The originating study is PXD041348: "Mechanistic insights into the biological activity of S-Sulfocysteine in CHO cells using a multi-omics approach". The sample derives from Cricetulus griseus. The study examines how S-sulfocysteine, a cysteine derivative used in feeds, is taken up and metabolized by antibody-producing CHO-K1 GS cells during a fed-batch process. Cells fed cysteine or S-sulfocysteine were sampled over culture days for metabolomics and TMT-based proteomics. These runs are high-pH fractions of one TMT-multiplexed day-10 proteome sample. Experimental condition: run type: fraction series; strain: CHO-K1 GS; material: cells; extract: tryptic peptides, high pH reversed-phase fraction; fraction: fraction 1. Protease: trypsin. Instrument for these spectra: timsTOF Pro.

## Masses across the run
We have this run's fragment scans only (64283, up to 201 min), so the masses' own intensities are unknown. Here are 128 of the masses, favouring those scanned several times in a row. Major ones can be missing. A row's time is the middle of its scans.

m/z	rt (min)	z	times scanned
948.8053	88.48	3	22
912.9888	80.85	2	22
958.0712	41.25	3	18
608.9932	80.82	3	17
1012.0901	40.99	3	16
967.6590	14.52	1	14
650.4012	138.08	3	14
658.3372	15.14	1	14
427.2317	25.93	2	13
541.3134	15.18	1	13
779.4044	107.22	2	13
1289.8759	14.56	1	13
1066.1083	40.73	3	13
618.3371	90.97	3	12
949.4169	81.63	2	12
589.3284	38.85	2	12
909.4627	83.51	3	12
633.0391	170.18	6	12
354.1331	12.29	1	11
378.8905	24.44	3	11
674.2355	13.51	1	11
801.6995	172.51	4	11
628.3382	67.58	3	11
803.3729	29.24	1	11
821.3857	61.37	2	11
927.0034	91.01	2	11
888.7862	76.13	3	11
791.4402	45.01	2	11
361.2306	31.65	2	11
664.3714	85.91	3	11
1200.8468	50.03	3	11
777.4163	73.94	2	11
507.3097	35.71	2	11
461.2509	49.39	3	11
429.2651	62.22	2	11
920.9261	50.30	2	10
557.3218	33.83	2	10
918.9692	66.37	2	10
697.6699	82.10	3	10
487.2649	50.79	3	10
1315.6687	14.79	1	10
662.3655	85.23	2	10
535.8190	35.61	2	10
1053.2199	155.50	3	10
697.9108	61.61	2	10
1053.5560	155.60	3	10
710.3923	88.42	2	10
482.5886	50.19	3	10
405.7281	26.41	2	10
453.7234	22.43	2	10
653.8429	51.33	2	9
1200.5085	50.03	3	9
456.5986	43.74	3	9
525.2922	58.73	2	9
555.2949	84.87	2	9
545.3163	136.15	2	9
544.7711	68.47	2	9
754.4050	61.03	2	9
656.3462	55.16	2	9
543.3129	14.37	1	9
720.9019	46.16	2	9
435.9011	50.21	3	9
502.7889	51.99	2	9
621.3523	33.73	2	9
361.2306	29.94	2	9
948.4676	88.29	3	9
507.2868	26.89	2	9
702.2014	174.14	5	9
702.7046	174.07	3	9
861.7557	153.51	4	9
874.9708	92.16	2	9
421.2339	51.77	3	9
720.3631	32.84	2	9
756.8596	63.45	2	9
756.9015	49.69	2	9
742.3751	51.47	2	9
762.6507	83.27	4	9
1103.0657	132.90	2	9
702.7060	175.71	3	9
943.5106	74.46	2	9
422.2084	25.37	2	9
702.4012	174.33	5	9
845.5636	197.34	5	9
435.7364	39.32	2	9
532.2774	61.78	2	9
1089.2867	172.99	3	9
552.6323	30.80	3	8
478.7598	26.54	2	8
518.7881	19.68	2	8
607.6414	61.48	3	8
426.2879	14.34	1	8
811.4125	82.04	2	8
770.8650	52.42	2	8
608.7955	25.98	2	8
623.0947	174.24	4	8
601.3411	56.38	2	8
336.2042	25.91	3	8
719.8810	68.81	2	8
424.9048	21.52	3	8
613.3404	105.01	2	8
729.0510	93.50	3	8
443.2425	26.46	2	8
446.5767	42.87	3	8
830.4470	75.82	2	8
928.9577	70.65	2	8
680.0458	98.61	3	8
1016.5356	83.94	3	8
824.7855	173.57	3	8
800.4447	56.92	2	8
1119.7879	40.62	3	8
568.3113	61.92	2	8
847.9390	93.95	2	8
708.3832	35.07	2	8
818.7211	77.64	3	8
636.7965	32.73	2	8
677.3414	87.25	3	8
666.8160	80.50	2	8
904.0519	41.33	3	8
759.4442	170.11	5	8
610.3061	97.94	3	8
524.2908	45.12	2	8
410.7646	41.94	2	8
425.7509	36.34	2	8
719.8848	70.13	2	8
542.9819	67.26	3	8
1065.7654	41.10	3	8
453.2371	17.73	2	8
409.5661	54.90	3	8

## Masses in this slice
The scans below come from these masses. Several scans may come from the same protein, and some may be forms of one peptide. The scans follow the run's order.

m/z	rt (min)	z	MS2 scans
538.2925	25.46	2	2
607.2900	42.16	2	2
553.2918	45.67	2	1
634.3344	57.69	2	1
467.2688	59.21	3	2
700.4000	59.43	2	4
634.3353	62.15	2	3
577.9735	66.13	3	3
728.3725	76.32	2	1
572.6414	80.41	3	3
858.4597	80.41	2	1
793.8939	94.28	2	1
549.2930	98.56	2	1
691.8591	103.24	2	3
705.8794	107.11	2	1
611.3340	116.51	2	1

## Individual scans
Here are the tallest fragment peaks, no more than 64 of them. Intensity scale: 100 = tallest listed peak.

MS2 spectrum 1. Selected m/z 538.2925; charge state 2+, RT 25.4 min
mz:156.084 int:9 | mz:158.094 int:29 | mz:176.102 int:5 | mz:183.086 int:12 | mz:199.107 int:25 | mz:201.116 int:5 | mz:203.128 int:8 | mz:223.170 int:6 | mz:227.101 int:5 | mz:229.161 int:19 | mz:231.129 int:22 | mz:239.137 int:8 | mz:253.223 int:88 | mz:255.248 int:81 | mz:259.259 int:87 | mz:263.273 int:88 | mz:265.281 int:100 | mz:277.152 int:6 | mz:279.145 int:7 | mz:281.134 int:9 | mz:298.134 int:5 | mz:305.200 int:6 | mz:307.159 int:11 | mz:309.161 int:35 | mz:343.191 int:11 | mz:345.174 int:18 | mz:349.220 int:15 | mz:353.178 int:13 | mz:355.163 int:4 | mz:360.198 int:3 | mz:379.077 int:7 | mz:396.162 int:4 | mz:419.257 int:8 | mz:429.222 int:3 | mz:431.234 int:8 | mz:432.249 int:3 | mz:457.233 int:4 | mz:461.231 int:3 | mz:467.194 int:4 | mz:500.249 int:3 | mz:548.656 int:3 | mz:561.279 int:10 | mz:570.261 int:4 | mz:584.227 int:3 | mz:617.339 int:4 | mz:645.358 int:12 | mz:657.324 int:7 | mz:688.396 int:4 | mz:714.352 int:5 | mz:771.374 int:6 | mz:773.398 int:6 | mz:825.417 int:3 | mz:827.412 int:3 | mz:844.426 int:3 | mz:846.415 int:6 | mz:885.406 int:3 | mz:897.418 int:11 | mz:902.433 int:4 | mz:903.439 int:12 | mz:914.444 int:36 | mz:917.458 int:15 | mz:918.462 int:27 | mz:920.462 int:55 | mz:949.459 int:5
Peptide candidates: {"(+304.21)-GGPEAGAGR": "90%"}
Peak assignments: 158.094 (y1-NH3); 360.198 (y4); 419.257 (b2); 431.234 (y5); 645.358 (b4); 657.324 (y7); 714.352 (y8); 773.398 (b6)

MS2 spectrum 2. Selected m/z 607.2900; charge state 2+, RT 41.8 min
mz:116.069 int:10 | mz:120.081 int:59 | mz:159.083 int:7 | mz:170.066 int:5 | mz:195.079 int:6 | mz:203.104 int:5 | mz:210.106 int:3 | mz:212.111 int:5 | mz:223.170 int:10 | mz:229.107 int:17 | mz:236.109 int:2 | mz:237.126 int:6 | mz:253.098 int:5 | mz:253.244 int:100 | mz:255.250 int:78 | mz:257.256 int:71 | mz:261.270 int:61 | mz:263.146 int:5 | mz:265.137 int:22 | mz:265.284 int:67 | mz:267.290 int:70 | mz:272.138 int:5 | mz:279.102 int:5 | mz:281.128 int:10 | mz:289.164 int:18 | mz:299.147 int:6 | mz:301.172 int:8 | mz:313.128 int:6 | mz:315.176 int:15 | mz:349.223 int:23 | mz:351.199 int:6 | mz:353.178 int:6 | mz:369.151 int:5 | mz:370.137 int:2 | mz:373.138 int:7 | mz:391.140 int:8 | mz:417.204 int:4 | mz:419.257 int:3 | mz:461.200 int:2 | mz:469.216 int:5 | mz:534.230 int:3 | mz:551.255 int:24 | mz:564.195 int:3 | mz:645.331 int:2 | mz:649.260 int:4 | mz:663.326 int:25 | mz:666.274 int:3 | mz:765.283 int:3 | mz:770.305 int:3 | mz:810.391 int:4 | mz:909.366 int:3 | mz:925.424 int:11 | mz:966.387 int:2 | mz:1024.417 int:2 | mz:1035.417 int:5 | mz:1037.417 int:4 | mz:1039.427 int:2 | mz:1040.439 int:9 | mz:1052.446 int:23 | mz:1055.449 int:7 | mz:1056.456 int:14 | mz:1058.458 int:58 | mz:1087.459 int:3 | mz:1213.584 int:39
Peptide candidates: {"(+304.21)-GGEDFDNR": "70%"}
Peak assignments: 120.081 (imm F); 272.138 (y2-NH3); 289.164 (y2); 419.257 (b2); 534.230 (y4-NH3); 551.255 (y4); 649.260 (y5-NH3); 663.326 (b4); 666.274 (y5); 810.391 (b5); 925.424 (b6)

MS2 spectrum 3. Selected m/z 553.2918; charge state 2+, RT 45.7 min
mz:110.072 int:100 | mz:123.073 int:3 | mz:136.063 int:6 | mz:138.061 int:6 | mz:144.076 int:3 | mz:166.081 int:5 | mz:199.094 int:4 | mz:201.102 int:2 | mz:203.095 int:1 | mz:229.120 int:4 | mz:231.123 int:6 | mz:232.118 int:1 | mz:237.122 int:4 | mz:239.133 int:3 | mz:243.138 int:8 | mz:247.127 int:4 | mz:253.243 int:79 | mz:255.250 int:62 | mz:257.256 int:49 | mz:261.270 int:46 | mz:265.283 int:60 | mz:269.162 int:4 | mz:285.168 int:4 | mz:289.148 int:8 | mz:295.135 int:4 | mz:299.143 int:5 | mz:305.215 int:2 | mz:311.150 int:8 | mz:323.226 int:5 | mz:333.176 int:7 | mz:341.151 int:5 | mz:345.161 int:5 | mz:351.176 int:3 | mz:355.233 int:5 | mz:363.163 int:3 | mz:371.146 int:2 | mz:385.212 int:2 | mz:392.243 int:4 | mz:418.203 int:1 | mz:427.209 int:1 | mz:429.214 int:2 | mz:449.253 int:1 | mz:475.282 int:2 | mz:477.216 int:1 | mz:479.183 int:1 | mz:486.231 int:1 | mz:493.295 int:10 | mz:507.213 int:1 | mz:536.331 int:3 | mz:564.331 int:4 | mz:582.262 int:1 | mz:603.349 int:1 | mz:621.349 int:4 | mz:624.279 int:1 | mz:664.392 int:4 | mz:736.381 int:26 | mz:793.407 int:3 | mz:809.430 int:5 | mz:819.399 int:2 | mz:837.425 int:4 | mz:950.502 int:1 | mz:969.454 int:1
Peptide candidates: {"(+304.21)-STAGDTHL": "75%"}
Peak assignments: 110.072 (imm H); 269.162 (y2); 305.215 (intact tag); 392.243 (b1); 475.282 (b2-H2O); 493.295 (b2); 536.331 (a3); 564.331 (b3); 603.349 (b4-H2O); 621.349 (b4); 736.381 (b5); 809.430 (a6); 837.425 (b6)

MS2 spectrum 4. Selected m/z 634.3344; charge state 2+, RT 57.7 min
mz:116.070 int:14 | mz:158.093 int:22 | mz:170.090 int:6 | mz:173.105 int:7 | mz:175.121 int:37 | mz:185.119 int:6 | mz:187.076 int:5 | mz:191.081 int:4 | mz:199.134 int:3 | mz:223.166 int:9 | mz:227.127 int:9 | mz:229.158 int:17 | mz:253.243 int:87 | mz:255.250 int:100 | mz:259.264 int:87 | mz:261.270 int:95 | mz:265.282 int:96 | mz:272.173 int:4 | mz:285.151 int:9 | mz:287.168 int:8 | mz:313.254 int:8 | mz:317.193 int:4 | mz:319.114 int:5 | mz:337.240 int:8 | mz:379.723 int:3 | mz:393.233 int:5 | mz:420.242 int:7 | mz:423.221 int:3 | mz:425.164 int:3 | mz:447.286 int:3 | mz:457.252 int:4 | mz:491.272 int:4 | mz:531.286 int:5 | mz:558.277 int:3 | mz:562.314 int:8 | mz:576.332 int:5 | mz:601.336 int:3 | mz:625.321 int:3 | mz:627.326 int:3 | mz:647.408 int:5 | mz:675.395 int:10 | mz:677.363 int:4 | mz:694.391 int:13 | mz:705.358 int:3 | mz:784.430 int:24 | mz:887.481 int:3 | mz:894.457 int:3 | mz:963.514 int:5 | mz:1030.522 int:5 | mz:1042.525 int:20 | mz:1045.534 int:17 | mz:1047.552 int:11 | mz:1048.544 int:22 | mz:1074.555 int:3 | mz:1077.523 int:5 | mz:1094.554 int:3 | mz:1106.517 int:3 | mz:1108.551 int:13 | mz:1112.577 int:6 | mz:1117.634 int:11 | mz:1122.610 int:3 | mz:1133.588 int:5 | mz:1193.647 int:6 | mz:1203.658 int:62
Peptide candidates: {"(+304.21)-DAALM(+15.99)EAAR": "90%"}
Peak assignments: 158.093 (y1-NH3); 175.121 (y1); 317.193 (y3); 420.242 (b1); 491.272 (b2); 562.314 (b3); 625.321 (precursor-H2O²⁺); 647.408 (a4); 675.395 (b4); 784.430 (y8-CH4SO); 887.481 (b6-CH4SO)

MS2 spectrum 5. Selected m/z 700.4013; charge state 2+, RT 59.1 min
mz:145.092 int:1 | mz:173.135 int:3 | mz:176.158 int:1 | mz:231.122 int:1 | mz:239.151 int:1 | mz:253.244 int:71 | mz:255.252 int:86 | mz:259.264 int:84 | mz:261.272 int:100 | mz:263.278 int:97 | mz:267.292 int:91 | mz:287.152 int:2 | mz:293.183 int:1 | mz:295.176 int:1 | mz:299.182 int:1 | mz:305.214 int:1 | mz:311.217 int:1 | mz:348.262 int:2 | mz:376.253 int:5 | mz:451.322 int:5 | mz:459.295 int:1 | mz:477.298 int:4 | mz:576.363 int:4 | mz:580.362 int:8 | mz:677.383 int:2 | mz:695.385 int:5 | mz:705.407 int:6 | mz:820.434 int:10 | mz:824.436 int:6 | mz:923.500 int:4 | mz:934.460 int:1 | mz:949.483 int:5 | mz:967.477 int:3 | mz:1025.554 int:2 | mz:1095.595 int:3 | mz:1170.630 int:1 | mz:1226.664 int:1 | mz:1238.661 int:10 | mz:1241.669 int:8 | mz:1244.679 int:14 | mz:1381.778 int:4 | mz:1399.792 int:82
Peptide candidates: {"(+304.21)-ATVEDEK(+304.21)": "90%"}
Peak assignments: 305.214 (intact tag); 348.262 (a1); 376.253 (b1); 451.322 (y1); 459.295 (b2-H2O); 477.298 (b2); 576.363 (b3); 580.362 (y2); 677.383 (y3-H2O); 695.385 (y3); 705.407 (b4); 820.434 (b5); 824.436 (y4); 923.500 (y5); 949.483 (b6); 1399.792 (precursor)

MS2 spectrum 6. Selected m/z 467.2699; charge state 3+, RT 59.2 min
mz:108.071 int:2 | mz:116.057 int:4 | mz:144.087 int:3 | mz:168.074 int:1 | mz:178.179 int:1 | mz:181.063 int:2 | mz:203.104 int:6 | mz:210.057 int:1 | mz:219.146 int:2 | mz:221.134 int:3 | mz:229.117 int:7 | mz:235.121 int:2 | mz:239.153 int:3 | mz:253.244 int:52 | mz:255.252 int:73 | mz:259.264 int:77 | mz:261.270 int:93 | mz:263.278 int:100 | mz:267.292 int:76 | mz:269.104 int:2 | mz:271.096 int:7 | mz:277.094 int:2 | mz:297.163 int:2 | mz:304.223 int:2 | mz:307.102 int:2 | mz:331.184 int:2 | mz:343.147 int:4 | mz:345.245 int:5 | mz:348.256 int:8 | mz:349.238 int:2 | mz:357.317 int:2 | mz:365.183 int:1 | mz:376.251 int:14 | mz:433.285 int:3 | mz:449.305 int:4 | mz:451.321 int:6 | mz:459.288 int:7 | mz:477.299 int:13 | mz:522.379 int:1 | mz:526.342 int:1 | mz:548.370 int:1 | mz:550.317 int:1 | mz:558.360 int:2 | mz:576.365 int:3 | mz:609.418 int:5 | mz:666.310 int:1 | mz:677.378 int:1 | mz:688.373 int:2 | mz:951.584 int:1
Same neutral mass as scan 5, in a different charge state and at about the same time. Shared peaks include that scan's b1, b2, b3 and y1.
Peptide candidates: {"(+304.21)-ATVEDEK(+304.21)": "90%"}
Peak assignments: 348.256 (a1); 376.251 (b1); 449.305 (a2); 451.321 (y1); 459.288 (b2-H2O); 477.299 (b2); 548.370 (a3); 558.360 (b3-H2O); 576.365 (b3); 677.378 (y3-H2O)

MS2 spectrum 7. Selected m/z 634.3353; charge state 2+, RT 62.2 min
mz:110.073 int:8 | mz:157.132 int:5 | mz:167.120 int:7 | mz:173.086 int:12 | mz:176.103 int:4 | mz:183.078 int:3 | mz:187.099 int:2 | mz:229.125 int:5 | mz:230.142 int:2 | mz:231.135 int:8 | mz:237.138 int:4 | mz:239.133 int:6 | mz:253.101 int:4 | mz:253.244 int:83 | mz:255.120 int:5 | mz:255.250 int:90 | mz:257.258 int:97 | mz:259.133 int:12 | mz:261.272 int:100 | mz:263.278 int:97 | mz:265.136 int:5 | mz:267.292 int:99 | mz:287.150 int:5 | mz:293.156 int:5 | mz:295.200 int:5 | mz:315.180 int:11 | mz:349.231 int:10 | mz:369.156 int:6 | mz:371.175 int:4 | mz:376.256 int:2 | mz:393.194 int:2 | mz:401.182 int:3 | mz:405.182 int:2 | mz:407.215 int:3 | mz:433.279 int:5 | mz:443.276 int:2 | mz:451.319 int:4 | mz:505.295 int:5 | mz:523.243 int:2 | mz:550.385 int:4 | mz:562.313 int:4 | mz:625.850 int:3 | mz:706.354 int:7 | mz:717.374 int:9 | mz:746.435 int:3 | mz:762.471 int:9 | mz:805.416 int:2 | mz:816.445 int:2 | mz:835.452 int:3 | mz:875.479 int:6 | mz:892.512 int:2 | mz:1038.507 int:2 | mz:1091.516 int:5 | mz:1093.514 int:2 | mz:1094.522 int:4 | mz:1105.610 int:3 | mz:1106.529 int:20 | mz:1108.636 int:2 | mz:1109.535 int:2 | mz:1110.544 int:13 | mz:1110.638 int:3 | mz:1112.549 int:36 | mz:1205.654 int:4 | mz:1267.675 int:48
Peptide candidates: {"(+304.21)-QEALEMSR": "90%"}
Peak assignments: 393.194 (y3); 433.279 (b1); 562.313 (b2); 706.354 (y6); 746.435 (b4); 875.479 (b5)

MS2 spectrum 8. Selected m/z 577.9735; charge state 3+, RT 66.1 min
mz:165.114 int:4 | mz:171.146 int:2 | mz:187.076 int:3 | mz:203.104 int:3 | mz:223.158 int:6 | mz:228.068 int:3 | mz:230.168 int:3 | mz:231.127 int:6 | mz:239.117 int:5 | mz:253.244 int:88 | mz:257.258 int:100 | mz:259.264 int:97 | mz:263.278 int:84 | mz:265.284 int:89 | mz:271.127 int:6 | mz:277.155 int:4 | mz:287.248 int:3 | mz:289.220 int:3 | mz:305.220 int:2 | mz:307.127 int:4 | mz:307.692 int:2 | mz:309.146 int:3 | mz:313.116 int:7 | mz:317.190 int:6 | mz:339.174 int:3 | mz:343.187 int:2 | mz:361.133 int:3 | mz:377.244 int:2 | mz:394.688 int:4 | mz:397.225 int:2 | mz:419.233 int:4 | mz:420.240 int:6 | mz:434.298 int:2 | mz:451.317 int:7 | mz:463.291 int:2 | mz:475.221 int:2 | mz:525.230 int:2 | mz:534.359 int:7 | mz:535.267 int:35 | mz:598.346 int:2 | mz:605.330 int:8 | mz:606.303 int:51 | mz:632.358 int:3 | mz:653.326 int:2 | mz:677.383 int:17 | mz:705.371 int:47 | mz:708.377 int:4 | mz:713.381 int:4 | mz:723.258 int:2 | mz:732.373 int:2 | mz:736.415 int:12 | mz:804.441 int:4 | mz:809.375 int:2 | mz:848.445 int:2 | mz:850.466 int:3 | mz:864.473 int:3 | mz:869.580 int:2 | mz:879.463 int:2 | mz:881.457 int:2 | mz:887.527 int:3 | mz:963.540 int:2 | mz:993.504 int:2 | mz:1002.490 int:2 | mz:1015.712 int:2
Peptide candidates: {"(+304.21)-DDAVVQSDM(+15.99)K(+304.21)": "99%"}
Peak assignments: 420.240 (b1); 451.317 (y1); 534.359 (y2-CH4SO); 535.267 (b2); 606.303 (b3); 705.371 (b4); 713.381 (y3); 736.415 (y4-CH4SO); 804.441 (b5); 864.473 (y5-CH4SO); 963.540 (y6-CH4SO)

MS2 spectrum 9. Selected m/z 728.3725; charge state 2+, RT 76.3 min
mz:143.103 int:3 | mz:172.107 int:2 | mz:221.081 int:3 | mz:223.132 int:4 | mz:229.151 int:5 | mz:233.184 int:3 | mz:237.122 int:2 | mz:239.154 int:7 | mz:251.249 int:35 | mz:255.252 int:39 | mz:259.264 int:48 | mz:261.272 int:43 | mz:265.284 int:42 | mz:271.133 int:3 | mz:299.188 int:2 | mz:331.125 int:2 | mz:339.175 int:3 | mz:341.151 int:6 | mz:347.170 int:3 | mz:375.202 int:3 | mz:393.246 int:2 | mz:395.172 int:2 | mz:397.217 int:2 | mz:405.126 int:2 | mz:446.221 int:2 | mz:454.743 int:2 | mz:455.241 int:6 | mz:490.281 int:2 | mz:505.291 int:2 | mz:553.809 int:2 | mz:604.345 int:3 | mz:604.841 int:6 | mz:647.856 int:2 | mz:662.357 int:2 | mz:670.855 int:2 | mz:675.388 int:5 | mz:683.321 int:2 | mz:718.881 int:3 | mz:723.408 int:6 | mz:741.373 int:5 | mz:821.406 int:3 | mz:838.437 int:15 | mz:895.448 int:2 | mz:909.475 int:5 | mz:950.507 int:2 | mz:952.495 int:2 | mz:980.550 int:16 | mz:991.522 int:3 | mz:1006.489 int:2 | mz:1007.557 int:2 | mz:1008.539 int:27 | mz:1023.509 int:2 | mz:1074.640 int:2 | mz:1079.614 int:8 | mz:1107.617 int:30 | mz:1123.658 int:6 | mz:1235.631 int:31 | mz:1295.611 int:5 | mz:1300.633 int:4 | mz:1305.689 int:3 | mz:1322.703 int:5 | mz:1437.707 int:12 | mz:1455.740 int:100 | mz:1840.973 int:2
Peptide candidates: {"(+304.21)-RFDDAVVQSD": "99%"}
Peak assignments: 221.081 (y2); 331.125 (y3-H2O); 455.241 (b5²⁺); 723.408 (b3); 821.406 (b4-NH3); 838.437 (b4); 909.475 (b5); 980.550 (a6); 991.522 (b6-NH3); 1008.539 (b6); 1079.614 (a7); 1107.617 (b7); 1305.689 (b9-NH3); 1322.703 (b9); 1455.740 (precursor)

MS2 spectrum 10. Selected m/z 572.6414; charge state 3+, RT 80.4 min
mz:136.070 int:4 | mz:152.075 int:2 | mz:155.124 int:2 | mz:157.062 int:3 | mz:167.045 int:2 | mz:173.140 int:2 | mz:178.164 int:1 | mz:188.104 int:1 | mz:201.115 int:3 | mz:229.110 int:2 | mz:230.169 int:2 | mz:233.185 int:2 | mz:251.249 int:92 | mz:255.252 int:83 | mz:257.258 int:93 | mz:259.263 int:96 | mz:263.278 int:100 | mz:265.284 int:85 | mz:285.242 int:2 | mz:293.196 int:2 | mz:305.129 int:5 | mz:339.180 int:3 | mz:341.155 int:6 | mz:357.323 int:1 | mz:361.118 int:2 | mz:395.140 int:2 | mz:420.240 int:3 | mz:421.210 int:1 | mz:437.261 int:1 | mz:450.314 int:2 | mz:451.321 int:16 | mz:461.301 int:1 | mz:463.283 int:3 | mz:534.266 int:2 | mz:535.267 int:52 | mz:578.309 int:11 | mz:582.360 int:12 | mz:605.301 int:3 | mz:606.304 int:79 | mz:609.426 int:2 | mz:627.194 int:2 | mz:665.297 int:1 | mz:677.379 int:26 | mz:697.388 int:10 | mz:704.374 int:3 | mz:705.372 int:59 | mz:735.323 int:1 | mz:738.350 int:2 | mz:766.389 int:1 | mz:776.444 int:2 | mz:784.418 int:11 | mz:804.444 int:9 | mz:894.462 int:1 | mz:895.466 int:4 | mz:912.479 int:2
Against scan 8, the neutral mass is about 16.00 Da lighter. The peaks in common include that scan's b1, b2, b3, b4, b5 and y1. Shifted by that mass: scan 8's y3 to 697.388.
Peptide candidates: {"(+304.21)-DDAVVQSDMK(+304.21)": "99%"}
Peak assignments: 420.240 (b1); 451.321 (y1); 535.267 (b2); 578.309 (a3); 582.360 (y2); 606.304 (b3); 677.379 (a4); 697.388 (y3); 705.372 (b4); 776.444 (a5); 784.418 (y4); 804.444 (b5); 894.462 (y5-H2O); 912.479 (y5)

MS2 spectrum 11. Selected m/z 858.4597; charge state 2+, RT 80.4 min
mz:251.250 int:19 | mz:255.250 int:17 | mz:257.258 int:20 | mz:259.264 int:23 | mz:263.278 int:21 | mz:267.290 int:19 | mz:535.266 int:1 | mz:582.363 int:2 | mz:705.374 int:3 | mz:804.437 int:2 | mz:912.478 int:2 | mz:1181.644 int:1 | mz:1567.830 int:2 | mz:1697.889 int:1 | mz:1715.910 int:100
The same neutral mass as scan 10, at another charge and at about the same time. The peaks in common include scan 10's b2, b4, b5, y2 and y5.
Peptide candidates: {"(+304.21)-DDAVVQSDMK(+304.21)": "90%"}
Peak assignments: 535.266 (b2); 582.363 (y2); 705.374 (b4); 804.437 (b5); 912.478 (y5); 1181.644 (y8); 1715.910 (precursor)

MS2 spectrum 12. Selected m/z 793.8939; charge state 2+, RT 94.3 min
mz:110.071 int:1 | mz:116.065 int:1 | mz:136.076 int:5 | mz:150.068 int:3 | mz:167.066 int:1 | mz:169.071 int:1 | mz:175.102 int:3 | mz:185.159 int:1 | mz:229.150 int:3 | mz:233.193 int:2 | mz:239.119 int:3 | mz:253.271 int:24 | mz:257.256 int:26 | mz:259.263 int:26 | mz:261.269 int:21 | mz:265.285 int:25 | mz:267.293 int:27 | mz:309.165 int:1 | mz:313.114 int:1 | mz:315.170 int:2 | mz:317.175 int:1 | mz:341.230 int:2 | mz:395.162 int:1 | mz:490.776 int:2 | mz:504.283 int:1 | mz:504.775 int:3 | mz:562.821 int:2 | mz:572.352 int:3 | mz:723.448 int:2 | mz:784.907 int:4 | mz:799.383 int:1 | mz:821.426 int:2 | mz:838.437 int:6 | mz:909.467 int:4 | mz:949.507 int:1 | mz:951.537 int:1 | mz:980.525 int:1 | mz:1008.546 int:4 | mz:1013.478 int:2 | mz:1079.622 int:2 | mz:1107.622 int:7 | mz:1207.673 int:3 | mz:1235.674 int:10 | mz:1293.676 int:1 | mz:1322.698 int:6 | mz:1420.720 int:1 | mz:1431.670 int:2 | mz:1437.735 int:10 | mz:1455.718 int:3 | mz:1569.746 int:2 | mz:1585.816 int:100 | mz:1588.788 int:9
Against scan 9, this peptide measures about 131.04 Da heavier. Recurring here: scan 9's b4, b5, b6, b7 and b9.
Peptide candidates: {"(+304.21)-RFDDAVVQSDM": "85%"}
Peak assignments: 504.775 (b6²⁺); 838.437 (b4); 909.467 (b5); 1008.546 (b6); 1079.622 (a7); 1107.622 (b7); 1207.673 (a8); 1235.674 (b8); 1322.698 (b9); 1420.720 (b10-NH3); 1437.735 (b10)

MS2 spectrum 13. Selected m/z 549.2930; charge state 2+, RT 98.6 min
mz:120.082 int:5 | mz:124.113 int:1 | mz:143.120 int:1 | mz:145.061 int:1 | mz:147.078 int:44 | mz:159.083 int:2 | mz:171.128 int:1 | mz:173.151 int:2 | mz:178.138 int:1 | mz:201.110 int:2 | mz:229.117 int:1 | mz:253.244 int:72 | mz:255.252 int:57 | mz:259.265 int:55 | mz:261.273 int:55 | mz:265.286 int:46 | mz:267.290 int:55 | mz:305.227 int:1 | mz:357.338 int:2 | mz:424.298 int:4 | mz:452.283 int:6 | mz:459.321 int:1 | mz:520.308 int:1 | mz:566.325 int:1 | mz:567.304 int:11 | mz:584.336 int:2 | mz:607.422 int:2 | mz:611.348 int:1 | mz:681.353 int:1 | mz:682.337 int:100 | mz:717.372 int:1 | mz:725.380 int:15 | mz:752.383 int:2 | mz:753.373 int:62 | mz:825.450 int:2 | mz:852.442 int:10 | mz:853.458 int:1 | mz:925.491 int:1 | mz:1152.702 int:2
Peptide candidates: {"(+304.21)-FDDAVVQ": "95%"}
Peak assignments: 120.082 (imm F); 147.078 (y1); 229.117 (y2-NH3); 452.283 (b1); 567.304 (b2); 682.337 (b3); 725.380 (a4); 753.373 (b4); 852.442 (b5)

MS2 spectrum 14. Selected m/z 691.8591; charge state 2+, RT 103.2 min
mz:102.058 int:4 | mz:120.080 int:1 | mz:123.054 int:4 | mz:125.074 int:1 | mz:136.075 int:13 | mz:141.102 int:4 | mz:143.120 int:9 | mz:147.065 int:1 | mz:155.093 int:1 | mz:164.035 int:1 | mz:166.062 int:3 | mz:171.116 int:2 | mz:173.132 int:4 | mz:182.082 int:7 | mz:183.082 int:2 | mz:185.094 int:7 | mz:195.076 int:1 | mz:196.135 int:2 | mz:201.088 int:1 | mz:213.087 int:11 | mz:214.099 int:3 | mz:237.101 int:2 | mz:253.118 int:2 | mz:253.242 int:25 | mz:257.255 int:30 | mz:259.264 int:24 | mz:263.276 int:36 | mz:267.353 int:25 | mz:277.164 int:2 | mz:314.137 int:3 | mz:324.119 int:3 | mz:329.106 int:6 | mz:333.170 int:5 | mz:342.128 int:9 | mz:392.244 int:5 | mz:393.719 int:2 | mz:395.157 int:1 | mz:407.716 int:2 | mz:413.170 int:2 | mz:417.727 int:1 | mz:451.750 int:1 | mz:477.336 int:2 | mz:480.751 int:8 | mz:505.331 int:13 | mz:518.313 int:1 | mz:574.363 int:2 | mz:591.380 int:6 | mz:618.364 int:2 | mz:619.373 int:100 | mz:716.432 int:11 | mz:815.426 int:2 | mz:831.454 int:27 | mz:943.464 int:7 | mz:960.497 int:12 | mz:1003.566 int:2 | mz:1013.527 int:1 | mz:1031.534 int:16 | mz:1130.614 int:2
Peptide candidates: {"(+304.21)-SINPDEAVAY": "99%"}
Peak assignments: 136.075 (imm Y); 182.082 (y1); 185.094 (internal PD-CO); 201.088 (internal EA); 213.087 (internal PD); 253.118 (y2); 324.119 (internal PDE-H2O); 342.128 (internal PDE); 392.244 (b1); 413.170 (internal PDEA); 477.336 (a2); 505.331 (b2); 591.380 (a3); 619.373 (b3); 716.432 (b4); 831.454 (b5); 943.464 (b6-NH3); 960.497 (b6); 1013.527 (b7-H2O); 1031.534 (b7); 1130.614 (b8)

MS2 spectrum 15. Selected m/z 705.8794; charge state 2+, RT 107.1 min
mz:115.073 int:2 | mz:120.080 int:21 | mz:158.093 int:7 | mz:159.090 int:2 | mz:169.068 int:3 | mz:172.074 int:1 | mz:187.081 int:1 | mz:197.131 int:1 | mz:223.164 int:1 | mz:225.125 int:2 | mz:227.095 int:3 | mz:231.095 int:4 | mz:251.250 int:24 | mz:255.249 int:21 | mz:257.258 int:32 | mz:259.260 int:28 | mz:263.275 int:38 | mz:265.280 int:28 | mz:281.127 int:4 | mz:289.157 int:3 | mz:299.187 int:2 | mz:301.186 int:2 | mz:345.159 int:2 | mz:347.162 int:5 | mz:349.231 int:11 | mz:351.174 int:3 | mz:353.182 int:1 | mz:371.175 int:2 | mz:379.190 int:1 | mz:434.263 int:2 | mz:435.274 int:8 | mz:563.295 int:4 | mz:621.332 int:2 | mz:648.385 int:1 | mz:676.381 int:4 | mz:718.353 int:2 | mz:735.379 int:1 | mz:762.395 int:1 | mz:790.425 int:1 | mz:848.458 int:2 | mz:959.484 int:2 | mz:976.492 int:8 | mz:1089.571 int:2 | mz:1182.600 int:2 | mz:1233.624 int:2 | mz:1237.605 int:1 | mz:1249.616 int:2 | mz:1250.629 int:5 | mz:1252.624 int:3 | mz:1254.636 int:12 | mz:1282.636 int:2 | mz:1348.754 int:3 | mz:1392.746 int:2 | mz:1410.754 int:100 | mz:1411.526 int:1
Peptide candidates: {"(+304.21)-EELNADLFR": "85%"}
Peak assignments: 120.080 (imm F); 158.093 (y1-NH3); 434.263 (b1); 435.274 (y3); 563.295 (b2); 621.332 (y5); 648.385 (a3); 676.381 (b3); 718.353 (y6-NH3); 735.379 (y6); 790.425 (b4); 848.458 (y7); 959.484 (y8-H2O); 976.492 (b6); 1089.571 (b7); 1410.754 (precursor)

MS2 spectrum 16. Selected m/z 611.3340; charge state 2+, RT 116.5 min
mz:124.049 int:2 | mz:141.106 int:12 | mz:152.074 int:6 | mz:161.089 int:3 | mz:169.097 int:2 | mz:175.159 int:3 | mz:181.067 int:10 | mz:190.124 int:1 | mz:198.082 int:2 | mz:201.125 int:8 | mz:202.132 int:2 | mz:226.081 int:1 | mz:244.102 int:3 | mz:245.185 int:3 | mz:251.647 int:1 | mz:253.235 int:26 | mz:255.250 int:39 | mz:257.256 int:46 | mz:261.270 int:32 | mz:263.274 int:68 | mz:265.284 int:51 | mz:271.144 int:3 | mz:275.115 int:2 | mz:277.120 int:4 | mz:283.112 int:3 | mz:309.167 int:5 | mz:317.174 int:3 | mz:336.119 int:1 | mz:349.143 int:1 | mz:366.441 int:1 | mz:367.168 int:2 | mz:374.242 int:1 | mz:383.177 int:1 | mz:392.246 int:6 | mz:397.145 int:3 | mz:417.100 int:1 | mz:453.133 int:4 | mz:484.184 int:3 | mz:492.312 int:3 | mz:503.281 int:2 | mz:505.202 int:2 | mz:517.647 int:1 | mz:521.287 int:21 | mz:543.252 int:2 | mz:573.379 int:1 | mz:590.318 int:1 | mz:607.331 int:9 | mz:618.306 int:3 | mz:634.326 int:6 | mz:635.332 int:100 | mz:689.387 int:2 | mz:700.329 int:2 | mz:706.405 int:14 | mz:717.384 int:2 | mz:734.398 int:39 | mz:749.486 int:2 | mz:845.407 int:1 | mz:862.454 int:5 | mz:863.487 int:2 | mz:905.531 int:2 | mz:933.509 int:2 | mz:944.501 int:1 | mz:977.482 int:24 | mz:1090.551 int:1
Peptide candidates: {"(+304.21)-SENVQDLL": "99%"}
Peak assignments: 245.185 (y2); 392.246 (b1); 503.281 (b2-H2O); 521.287 (b2); 607.331 (a3); 618.306 (b3-NH3); 635.332 (b3); 706.405 (a4); 734.398 (b4); 862.454 (b5); 977.482 (b6)

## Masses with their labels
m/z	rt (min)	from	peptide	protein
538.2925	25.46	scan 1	(+304.21)-GGPEAGAGR	Esyt2
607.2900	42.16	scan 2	(+304.21)-GGEDFDNR (uncertain)	HSPA8, if the peptide is right
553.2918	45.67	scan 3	(+304.21)-STAGDTHL (uncertain)	HSPA8, if the peptide is right
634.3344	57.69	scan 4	(+304.21)-DAALM(+15.99)EAAR	Clpb
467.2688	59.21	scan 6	(+304.21)-ATVEDEK(+304.21)	HSPA8
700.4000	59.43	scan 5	(+304.21)-ATVEDEK(+304.21)	HSPA8
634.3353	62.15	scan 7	(+304.21)-QEALEMSR	Clpb
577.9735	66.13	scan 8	(+304.21)-DDAVVQSDM(+15.99)K(+304.21)	HSPA8
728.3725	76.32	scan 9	(+304.21)-RFDDAVVQSD	HSPA8
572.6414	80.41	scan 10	(+304.21)-DDAVVQSDMK(+304.21)	HSPA8
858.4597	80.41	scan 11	(+304.21)-DDAVVQSDMK(+304.21)	HSPA8
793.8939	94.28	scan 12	(+304.21)-RFDDAVVQSDM	HSPA8
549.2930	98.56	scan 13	(+304.21)-FDDAVVQ	HSPA8
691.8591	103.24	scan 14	(+304.21)-SINPDEAVAY	HSPA8
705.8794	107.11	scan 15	(+304.21)-EELNADLFR	HSPA8
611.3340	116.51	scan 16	(+304.21)-SENVQDLL	HSPA8

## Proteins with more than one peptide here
- Scans 4 and 7: 2 peptides of Mitochondrial disaggregase (Clpb, A0A9J7FLT1). These scans cover residues 135-143 and 529-536 of its 725 residues.
- Scans 5, 6, 8, 9, 10, 11, 12, 13, 14, 15 and 16: 8 peptides of Heat shock cognate 71 kDa protein (HSPA8, P19378). These scans cover residues 77-88, 303-311, 362-371, 385-392 and 551-557 of its 646 residues. Scans 2 and 3 may belong here too.